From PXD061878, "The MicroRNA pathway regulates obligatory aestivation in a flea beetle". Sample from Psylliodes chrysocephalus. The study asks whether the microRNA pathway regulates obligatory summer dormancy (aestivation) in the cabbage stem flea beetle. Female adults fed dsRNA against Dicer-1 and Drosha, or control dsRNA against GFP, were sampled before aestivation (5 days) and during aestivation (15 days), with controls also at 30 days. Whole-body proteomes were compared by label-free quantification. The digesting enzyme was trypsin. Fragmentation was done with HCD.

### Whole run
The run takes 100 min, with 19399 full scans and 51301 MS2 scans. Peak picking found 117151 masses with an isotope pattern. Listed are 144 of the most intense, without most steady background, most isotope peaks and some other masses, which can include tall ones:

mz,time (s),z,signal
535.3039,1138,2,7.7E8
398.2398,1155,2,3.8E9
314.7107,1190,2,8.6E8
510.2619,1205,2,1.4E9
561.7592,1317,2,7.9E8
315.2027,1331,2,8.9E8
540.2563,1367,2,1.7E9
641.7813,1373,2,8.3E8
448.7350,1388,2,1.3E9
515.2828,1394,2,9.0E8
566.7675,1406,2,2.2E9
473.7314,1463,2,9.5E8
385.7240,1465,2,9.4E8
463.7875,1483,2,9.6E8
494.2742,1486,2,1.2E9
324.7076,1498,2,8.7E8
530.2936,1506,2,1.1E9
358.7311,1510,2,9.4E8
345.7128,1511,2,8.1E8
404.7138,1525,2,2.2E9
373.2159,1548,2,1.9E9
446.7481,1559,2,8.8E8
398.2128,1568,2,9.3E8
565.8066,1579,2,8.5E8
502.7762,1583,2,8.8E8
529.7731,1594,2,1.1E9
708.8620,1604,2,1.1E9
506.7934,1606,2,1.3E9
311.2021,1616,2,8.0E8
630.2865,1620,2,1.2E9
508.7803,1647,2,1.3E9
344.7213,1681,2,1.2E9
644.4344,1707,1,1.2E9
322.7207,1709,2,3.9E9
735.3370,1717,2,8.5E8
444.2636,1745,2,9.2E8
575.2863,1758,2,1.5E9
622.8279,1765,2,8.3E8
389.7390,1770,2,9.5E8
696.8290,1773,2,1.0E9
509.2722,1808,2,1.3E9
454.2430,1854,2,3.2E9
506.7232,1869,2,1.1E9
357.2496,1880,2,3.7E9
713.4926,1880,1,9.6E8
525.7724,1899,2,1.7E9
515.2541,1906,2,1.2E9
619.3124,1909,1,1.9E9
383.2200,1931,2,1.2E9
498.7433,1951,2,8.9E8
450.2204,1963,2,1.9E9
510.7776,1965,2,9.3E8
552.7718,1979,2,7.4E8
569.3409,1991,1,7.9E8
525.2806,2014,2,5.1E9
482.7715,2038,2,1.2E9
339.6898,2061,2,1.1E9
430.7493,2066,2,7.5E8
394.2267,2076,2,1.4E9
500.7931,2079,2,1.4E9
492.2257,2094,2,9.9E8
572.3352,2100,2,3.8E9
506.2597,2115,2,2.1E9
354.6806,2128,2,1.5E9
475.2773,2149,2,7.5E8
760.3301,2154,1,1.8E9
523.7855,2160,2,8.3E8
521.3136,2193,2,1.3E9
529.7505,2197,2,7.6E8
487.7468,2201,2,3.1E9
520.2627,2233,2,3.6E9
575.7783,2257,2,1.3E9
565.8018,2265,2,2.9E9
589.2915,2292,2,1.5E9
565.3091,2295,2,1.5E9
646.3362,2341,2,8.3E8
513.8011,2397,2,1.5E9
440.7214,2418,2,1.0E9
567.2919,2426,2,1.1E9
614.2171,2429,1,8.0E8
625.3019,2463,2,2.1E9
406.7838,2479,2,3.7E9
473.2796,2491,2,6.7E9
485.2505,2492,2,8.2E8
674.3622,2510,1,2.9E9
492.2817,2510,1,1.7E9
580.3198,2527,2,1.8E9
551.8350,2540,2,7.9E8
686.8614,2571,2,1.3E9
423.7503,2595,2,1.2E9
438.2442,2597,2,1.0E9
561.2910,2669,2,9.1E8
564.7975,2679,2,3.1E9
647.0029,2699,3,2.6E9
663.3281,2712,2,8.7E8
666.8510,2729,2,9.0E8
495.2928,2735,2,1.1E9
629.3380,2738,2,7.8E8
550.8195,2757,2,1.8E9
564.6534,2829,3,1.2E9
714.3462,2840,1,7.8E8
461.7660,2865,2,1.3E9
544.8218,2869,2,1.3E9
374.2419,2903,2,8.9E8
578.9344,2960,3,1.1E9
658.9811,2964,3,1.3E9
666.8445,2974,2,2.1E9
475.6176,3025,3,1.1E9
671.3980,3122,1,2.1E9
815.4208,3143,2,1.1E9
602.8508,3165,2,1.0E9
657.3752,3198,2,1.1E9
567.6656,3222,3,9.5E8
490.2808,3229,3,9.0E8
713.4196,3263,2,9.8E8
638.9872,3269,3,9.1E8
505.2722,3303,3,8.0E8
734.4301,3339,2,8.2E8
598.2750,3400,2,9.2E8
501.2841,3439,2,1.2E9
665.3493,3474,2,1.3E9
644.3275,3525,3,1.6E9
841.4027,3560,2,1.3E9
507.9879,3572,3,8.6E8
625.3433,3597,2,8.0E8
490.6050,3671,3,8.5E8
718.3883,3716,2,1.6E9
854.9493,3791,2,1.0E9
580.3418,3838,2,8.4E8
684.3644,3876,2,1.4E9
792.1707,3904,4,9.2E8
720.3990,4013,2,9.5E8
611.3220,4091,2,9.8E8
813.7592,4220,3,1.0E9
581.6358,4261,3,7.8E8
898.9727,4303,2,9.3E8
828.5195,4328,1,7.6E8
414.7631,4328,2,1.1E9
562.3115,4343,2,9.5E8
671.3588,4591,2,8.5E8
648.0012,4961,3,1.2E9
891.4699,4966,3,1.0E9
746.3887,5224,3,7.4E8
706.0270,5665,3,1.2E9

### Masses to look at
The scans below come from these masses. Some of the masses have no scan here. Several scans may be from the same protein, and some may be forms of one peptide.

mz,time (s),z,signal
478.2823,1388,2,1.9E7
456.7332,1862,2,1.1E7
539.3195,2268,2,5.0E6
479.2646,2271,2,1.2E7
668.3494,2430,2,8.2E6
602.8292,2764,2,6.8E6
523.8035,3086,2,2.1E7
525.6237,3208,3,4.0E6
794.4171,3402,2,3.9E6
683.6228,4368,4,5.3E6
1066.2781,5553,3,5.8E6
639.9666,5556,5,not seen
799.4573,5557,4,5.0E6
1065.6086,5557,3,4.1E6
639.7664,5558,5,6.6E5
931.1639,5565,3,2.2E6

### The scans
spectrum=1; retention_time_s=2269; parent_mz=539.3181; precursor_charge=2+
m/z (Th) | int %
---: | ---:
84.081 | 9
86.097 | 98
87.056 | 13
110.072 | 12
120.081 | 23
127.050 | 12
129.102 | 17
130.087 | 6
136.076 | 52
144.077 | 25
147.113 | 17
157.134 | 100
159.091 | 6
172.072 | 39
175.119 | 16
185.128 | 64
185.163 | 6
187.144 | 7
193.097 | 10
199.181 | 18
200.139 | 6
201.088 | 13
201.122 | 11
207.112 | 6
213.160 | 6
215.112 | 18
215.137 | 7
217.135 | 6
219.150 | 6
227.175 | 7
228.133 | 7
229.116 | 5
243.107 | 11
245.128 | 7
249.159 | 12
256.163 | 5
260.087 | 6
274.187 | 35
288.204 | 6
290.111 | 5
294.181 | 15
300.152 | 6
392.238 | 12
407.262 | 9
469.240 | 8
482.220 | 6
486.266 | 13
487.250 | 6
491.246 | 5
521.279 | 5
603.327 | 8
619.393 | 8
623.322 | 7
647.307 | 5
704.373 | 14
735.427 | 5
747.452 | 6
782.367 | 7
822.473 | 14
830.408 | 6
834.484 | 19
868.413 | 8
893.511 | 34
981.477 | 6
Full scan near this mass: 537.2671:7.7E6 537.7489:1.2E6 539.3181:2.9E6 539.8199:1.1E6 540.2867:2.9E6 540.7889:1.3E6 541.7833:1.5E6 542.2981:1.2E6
First choice: ALASNTIIFK (0.85); or something unlisted (0.15)
Peak labels:
mz,ion
147.113,y1
294.181,y2
407.262,y3
735.427,y6
822.473,y7
893.511,y8
185.128,b2
256.163,b3
129.102,y1-H2O
130.087,y1-NH3
157.134,a2
187.144,int. TI-CO
199.181,int. II-CO
215.137,int. TI
227.175,int. II
84.081,K-NH3 immonium
86.097,L/I immonium
87.056,N immonium
120.081,F immonium

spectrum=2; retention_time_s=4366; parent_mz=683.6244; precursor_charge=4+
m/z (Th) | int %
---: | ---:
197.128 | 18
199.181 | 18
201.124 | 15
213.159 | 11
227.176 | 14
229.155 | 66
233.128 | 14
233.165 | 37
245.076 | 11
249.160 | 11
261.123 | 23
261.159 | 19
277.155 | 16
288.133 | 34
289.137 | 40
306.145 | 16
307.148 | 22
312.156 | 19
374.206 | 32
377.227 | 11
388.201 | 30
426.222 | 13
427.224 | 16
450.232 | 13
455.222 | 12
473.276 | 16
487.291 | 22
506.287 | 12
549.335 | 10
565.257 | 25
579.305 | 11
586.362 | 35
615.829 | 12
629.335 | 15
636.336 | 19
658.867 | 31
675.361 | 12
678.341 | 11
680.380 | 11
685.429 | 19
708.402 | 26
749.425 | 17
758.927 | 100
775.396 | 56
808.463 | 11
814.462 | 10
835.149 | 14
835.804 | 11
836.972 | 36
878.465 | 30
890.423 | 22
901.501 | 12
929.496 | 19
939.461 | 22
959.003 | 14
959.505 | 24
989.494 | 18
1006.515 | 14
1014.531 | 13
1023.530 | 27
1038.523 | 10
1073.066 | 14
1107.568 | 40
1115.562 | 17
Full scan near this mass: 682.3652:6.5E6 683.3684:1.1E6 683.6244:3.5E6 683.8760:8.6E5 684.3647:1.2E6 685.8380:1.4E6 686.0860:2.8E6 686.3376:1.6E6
First choice: VPYLLVEDEGVTVFRPVHMFAALK via the M+1 peak (0.99)
Peak labels:
mz,ion
549.335,y5
680.380,y6
658.867,y11²⁺
708.402,y12²⁺
758.927,y13²⁺
506.287,y13³⁺
808.463,y14²⁺
836.972,y15²⁺
901.501,y16²⁺
959.003,y17²⁺
1023.530,y18²⁺
1073.066,y19²⁺
197.128,b2
473.276,b4
586.362,b5
685.429,b6
814.462,b7
929.496,b8
1115.562,b10
1014.531,y18-H2O²⁺
374.206,int. PYL
487.291,int. PYLL
959.505,y17²⁺ 13C

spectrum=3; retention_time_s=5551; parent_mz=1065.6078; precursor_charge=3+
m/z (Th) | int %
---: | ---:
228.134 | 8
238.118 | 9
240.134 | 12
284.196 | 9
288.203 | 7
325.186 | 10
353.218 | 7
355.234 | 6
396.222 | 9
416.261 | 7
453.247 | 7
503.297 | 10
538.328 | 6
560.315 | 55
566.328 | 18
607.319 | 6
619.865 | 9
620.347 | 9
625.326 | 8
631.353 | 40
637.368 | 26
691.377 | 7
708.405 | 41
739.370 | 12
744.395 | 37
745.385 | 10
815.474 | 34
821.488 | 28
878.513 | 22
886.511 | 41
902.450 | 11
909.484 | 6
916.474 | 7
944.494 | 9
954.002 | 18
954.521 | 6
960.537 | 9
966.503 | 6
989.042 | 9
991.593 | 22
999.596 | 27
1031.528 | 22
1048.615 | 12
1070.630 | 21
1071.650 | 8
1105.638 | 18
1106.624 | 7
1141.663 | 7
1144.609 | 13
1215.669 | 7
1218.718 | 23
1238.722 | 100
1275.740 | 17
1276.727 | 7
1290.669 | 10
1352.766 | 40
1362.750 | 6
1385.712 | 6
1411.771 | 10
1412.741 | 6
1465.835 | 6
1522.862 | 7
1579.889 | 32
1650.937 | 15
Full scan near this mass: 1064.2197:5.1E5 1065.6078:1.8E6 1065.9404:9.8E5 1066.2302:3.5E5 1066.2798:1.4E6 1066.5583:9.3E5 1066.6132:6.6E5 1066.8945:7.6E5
First choice: NPLAGLAALGLGGLGPTAAGGLNPAALAALAGSQLR (0.99)
Peak labels:
mz,ion
288.203,y2
416.261,y3
503.297,y4
560.315,y5
631.353,y6
815.474,y8
886.511,y9
999.596,y10
1070.630,y11
1141.663,y12
1238.722,y13
619.865,y13²⁺
1352.766,y14
1465.835,y15
1522.862,y16
1579.889,y17
1650.937,y18
960.537,y21²⁺
989.042,y22²⁺
325.186,b3
396.222,b4
453.247,b5
566.328,b6
637.368,b7
708.405,b8
821.488,b9
878.513,b10
991.593,b11
1048.615,b12
1105.638,b13
1218.718,b14
1275.740,b15
620.347,b7-NH3
691.377,b8-NH3
228.134,int. LN
240.134,int. PAA
284.196,int. LGL
353.218,int. PAAL
355.234,int. LAGL

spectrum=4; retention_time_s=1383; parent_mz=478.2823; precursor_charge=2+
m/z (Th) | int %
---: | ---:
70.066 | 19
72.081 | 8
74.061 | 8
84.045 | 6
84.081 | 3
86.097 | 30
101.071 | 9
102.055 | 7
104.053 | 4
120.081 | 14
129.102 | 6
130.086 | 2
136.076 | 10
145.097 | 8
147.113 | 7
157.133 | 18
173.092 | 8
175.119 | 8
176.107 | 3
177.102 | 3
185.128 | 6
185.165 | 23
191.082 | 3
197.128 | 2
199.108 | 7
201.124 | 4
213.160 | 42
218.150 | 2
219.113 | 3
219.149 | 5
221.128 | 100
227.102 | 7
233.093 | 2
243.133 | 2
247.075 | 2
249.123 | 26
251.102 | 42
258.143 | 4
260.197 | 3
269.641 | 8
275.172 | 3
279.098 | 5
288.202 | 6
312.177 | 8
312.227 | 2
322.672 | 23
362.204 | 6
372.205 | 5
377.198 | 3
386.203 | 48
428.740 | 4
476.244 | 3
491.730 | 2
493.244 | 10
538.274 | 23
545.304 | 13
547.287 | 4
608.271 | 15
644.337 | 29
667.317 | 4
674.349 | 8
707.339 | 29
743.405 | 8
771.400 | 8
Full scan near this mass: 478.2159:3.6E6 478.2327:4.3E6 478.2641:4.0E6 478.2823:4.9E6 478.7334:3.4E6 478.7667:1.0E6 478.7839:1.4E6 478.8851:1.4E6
First choice: IVVPAEATR (0.98)
Peak labels:
mz,ion
175.119,y1
476.244,y4
547.287,y5
644.337,y6
322.672,y6²⁺
743.405,y7
372.205,y7²⁺
213.160,b2
312.227,b3
185.165,a2
70.066,P immonium
72.081,V immonium
74.061,T immonium
84.045,E-H2O immonium
86.097,L/I immonium
102.055,E immonium
Likely co-fragmented peptide: TFVDMSQK [z=2] - y1 147.113, b2 249.123, y2 275.172, y3 362.204, y4 493.244, y5 608.271, y6 707.339

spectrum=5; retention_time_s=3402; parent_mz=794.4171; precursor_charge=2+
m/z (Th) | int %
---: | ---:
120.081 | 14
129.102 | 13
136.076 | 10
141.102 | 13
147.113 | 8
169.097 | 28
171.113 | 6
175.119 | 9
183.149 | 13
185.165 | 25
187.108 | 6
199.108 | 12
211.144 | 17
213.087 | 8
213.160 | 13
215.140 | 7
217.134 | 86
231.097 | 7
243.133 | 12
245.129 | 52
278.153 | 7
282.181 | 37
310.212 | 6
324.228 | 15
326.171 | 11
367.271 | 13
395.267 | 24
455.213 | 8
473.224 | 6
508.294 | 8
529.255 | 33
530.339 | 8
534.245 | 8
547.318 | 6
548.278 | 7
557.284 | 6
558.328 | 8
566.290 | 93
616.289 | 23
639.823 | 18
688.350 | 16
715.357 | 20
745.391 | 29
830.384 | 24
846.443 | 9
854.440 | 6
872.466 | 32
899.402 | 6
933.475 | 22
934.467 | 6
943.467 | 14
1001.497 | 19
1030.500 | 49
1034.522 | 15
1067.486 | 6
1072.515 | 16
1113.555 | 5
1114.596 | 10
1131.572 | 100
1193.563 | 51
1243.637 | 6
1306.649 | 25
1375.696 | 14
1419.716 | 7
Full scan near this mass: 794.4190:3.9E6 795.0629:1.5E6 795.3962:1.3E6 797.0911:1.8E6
First choice: ETIELEPLDGTLEK via the M+1 peak (0.90)
Peak labels:
mz,ion
147.113,y1
547.318,y5
872.466,y8
1001.497,y9
1114.596,y10
1243.637,y11
231.097,b2
473.224,b4
715.357,b6
129.102,y1-H2O
213.087,b2-H2O
326.171,b3-H2O
455.213,b4-H2O

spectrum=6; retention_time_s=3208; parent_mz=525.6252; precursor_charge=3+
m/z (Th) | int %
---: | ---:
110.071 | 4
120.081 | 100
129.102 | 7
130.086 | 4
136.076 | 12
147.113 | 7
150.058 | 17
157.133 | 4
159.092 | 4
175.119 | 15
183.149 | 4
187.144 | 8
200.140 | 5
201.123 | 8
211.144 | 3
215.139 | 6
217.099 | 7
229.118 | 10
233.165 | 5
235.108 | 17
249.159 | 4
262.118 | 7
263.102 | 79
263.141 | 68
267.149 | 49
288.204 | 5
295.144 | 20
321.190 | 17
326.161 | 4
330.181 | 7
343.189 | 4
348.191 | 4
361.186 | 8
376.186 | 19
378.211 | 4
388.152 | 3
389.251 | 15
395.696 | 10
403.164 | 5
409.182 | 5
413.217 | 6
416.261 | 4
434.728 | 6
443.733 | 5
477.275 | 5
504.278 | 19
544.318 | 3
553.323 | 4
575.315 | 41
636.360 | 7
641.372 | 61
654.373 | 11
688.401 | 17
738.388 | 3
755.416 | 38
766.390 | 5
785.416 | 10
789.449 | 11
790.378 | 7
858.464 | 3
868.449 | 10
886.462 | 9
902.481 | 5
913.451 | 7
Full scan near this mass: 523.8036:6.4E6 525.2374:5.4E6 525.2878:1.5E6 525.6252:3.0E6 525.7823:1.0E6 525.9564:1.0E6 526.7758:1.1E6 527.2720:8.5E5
First choice: WRPLTMTLADTLR via the M+1 peak (0.99)
Peak labels:
mz,ion
175.119,y1
288.204,y2
389.251,y3
504.278,y4
575.315,y5
688.401,y6
789.449,y7
343.189,b2
553.323,b4
654.373,b5
785.416,b6
886.462,b7
443.733,b7²⁺
902.481,y8-H2O
326.161,b2-NH3
636.360,b5-H2O
868.449,b7-H2O
434.728,b7-H2O²⁺
858.464,a7
159.092,W immonium

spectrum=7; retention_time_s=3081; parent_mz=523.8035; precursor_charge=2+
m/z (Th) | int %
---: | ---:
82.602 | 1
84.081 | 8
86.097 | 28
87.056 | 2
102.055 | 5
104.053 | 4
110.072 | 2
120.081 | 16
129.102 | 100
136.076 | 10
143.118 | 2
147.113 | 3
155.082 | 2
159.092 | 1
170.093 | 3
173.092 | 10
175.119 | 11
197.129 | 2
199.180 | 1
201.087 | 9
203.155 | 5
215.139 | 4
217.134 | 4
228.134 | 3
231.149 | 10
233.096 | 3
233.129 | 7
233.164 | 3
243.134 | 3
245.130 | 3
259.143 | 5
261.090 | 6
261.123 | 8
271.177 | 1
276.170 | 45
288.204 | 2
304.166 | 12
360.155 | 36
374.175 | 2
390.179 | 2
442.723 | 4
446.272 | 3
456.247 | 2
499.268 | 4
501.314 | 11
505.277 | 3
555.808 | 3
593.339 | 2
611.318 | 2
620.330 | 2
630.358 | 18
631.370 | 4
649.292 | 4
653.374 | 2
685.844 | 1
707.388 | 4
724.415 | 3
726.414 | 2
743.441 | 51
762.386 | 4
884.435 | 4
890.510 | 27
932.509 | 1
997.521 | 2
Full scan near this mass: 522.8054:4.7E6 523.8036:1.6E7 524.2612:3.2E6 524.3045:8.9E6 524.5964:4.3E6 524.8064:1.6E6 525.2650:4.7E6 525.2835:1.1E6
First choice: no confident match

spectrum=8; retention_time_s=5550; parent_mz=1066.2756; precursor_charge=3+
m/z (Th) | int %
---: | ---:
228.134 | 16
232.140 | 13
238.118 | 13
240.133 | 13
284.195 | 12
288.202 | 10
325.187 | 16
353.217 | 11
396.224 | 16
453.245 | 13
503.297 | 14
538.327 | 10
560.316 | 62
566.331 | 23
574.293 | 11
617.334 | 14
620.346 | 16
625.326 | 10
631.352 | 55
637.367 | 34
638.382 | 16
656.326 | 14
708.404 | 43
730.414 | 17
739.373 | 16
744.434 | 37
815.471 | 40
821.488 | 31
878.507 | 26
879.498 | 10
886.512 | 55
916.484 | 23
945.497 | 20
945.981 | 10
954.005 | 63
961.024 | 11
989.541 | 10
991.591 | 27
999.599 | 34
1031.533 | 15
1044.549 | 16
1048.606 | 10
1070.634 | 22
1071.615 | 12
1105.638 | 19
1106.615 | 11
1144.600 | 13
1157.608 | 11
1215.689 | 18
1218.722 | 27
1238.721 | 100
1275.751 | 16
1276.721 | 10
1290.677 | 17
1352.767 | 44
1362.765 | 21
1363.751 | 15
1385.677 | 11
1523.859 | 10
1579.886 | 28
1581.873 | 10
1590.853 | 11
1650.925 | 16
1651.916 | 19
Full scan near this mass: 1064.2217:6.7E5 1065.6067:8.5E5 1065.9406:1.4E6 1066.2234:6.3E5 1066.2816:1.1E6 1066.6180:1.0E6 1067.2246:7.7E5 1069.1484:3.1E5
First choice: NPLAGLAALGLGGLGPTAAGGLNPAALAALAGSQLR via the M+2 peak (0.98)
Peak labels:
mz,ion
288.202,y2
503.297,y4
560.316,y5
631.352,y6
744.434,y7
815.471,y8
886.512,y9
999.599,y10
1070.634,y11
1238.721,y13
1352.767,y14
1579.886,y17
1650.925,y18
325.187,b3
396.224,b4
453.245,b5
566.331,b6
637.367,b7
708.404,b8
821.488,b9
878.507,b10
991.591,b11
1048.606,b12
1105.638,b13
1218.722,b14
1275.751,b15
1362.765,y31-H2O²⁺
620.346,b7-NH3
228.134,int. LN
240.133,int. PAA
284.195,int. LGL
353.217,int. PAAL
1651.916,y18 13C

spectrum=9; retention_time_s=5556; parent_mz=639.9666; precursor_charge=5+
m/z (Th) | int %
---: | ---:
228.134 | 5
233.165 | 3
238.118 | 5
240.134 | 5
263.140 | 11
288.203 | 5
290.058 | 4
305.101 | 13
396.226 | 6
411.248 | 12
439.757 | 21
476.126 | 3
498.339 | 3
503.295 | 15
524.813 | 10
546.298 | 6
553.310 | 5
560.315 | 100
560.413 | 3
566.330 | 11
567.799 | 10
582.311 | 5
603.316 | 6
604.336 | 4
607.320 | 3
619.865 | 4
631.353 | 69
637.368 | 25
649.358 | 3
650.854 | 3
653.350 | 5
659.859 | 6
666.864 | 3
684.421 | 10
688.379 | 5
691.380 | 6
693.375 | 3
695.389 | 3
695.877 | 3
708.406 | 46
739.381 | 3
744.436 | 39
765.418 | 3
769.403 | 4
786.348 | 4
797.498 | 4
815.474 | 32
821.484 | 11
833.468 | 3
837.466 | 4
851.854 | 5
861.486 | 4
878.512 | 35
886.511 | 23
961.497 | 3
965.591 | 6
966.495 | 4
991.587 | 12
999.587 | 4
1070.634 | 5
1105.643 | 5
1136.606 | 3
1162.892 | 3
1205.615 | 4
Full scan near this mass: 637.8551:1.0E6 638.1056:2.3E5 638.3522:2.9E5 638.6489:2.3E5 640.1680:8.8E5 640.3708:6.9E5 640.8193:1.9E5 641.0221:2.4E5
First choice: NPLAGLAALGLGGLGPTAAGGLNPAALAALAGSQLR via the M+1 peak (0.95)
Peak labels:
mz,ion
288.203,y2
503.295,y4
560.315,y5
631.353,y6
744.436,y7
815.474,y8
886.511,y9
999.587,y10
1070.634,y11
619.865,y13²⁺
861.486,y19²⁺
396.226,b4
566.330,b6
637.368,b7
708.406,b8
821.484,b9
878.512,b10
991.587,b11
1105.643,b13
691.380,b8-NH3
228.134,int. LN
240.134,int. PAA

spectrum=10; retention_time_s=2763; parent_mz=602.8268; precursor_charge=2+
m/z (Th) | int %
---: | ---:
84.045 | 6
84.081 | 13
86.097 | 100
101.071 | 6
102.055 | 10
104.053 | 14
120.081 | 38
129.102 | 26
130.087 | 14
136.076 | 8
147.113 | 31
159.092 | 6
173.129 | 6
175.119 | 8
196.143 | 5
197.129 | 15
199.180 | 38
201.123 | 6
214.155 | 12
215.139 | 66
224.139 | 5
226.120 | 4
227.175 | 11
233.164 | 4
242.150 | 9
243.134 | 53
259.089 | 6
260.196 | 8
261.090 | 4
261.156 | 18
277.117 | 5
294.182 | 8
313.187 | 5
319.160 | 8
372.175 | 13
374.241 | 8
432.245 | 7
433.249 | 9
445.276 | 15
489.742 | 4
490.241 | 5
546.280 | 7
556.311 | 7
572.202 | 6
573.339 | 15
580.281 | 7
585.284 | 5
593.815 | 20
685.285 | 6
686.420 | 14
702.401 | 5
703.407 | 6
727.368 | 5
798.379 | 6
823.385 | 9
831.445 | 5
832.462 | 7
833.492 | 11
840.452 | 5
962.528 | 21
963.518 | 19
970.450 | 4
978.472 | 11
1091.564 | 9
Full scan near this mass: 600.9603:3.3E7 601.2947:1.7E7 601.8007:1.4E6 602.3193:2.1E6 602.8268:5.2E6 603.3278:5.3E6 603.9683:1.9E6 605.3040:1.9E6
First choice: LEEFIQALNK (0.90)
Peak labels:
mz,ion
147.113,y1
261.156,y2
374.241,y3
445.276,y4
573.339,y5
686.420,y6
833.492,y7
962.528,y8
1091.564,y9
546.280,y9²⁺
243.134,b2
372.175,b3
129.102,y1-H2O
130.087,y1-NH3
556.311,y5-NH3
215.139,a2
214.155,int. IQ-CO
242.150,int. IQ
277.117,int. EF
313.187,int. IQA
84.045,E-H2O immonium
84.081,K-NH3 immonium
86.097,L/I immonium
101.071,Q immonium
102.055,E immonium
120.081,F immonium

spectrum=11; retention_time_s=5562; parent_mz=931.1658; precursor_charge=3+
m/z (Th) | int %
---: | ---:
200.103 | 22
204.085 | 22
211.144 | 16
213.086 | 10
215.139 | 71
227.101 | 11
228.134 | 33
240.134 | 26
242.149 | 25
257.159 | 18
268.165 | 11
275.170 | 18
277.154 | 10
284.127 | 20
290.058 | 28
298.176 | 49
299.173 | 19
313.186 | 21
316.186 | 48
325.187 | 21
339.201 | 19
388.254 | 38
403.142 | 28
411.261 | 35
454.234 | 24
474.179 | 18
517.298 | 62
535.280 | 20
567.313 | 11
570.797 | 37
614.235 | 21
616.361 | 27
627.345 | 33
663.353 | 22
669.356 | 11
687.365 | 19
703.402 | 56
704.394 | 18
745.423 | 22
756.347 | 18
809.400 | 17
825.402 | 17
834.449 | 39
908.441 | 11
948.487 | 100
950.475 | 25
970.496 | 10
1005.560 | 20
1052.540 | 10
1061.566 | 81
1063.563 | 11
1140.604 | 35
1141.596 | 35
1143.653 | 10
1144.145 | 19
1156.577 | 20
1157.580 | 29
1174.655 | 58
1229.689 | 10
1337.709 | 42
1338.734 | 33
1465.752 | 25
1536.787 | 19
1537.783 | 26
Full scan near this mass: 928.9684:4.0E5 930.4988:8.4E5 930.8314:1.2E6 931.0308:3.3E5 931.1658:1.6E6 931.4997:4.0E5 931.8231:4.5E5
First choice: TITISGNPDAVALAQYLINMSVELQK via the M+2 peak (0.99)
Peak labels:
mz,ion
275.170,y2
388.254,y3
517.298,y4
616.361,y5
703.402,y6
834.449,y7
948.487,y8
1061.566,y9
1174.655,y10
1337.709,y11
669.356,y11²⁺
1465.752,y12
1536.787,y13
215.139,b2
316.186,b3
687.365,b7
970.496,b10
1140.604,b12
257.159,y2-H2O
298.176,b3-H2O
411.261,b4-H2O
1052.540,b11-NH3
200.103,int. AQ
213.086,int. PD
228.134,int. IN
242.149,int. LQ
277.154,int. YL
313.186,int. LAQ
567.313,int. PDAVAL
1537.783,y13 13C

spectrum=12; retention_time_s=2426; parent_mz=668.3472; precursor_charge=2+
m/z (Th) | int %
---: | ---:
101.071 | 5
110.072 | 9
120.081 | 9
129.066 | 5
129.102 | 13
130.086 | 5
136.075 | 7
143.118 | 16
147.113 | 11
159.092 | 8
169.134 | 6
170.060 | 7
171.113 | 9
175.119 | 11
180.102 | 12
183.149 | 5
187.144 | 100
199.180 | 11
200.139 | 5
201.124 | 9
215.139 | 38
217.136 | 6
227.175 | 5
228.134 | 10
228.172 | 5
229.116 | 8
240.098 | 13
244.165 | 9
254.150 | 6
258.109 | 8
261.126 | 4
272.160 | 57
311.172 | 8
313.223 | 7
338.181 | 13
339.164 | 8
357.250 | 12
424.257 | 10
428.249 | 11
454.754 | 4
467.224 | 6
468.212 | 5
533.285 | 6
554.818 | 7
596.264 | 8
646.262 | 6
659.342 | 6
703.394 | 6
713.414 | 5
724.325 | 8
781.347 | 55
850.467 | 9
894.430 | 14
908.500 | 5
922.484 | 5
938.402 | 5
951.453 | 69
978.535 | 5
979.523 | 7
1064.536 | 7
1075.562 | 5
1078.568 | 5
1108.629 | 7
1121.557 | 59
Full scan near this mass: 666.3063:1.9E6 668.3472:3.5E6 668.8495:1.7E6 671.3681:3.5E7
First choice: TLGLGLGQEEYR (0.99)
Peak labels:
mz,ion
175.119,y1
338.181,y2
467.224,y3
596.264,y4
724.325,y5
781.347,y6
894.430,y7
951.453,y8
1064.536,y9
1121.557,y10
215.139,b2
272.160,b3
254.150,b3-H2O
424.257,b5-H2O
187.144,a2
244.165,a3
659.342,prec-H2O²⁺
143.118,int. LG-CO
171.113,int. LG
228.134,int. GLG
240.098,int. QE-H2O
258.109,int. QE
101.071,Q immonium
136.075,Y immonium

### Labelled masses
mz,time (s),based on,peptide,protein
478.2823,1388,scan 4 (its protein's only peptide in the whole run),IVVPAEATR,Uncharacterized protein (A0A9P0CZH4) (rests on one peptide)
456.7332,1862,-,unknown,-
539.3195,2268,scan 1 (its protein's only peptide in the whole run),ALASNTIIFK,Ubiquitin carboxyl-terminal hydrolase (A0A9P0CU57) (rests on one peptide)
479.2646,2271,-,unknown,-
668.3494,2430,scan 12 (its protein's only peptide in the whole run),TLGLGLGQEEYR,Chitin-binding type-2 domain-containing protein (A0A9P0D2V7) (rests on one peptide)
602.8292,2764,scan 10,LEEFIQALNK,"Dynamin-like GTPase OPA1, mitochondrial (A0A9P0GBF7)"
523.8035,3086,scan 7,unknown,-
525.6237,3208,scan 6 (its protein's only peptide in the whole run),WRPLTMTLADTLR via the M+1 peak,Ubiquitin carboxyl-terminal hydrolase (A0A9P0CU57) (rests on one peptide)
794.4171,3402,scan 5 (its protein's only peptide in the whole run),ETIELEPLDGTLEK via the M+1 peak,Ubiquitin carboxyl-terminal hydrolase (A0A9P0CU57) (rests on one peptide)
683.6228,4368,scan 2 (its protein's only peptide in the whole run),VPYLLVEDEGVTVFRPVHMFAALK via the M+1 peak,Uncharacterized protein (A0A9P0CZH4) (rests on one peptide)
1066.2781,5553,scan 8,NPLAGLAALGLGGLGPTAAGGLNPAALAALAGSQLR via the M+2 peak,K Homology domain-containing protein (A0A9P0CK32)
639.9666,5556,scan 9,NPLAGLAALGLGGLGPTAAGGLNPAALAALAGSQLR via the M+1 peak,K Homology domain-containing protein (A0A9P0CK32)
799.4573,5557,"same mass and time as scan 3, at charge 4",NPLAGLAALGLGGLGPTAAGGLNPAALAALAGSQLR,K Homology domain-containing protein (A0A9P0CK32)
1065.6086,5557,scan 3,NPLAGLAALGLGGLGPTAAGGLNPAALAALAGSQLR,K Homology domain-containing protein (A0A9P0CK32)
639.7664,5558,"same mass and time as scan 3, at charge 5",NPLAGLAALGLGGLGPTAAGGLNPAALAALAGSQLR,K Homology domain-containing protein (A0A9P0CK32)
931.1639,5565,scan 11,TITISGNPDAVALAQYLINMSVELQK via the M+2 peak,K Homology domain-containing protein (A0A9P0CK32)

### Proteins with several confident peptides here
- Scans 1, 5 and 6: 3 peptides of Ubiquitin carboxyl-terminal hydrolase (PSYICH_LOCUS9412, A0A9P0CU57). These scans cover residues 243-269 and 449-458 of its 869 residues.
- Scans 2 and 4: 2 peptides of Uncharacterized protein (PSYICH_LOCUS11165, A0A9P0CZH4). These scans cover residues 21-29 and 36-59 of its 316 residues.
- Scans 3, 8, 9 and 11: 2 peptides of K Homology domain-containing protein (PSYICH_LOCUS3038, A0A9P0CK32). These scans cover residues 219-254 and 316-341 of its 451 residues.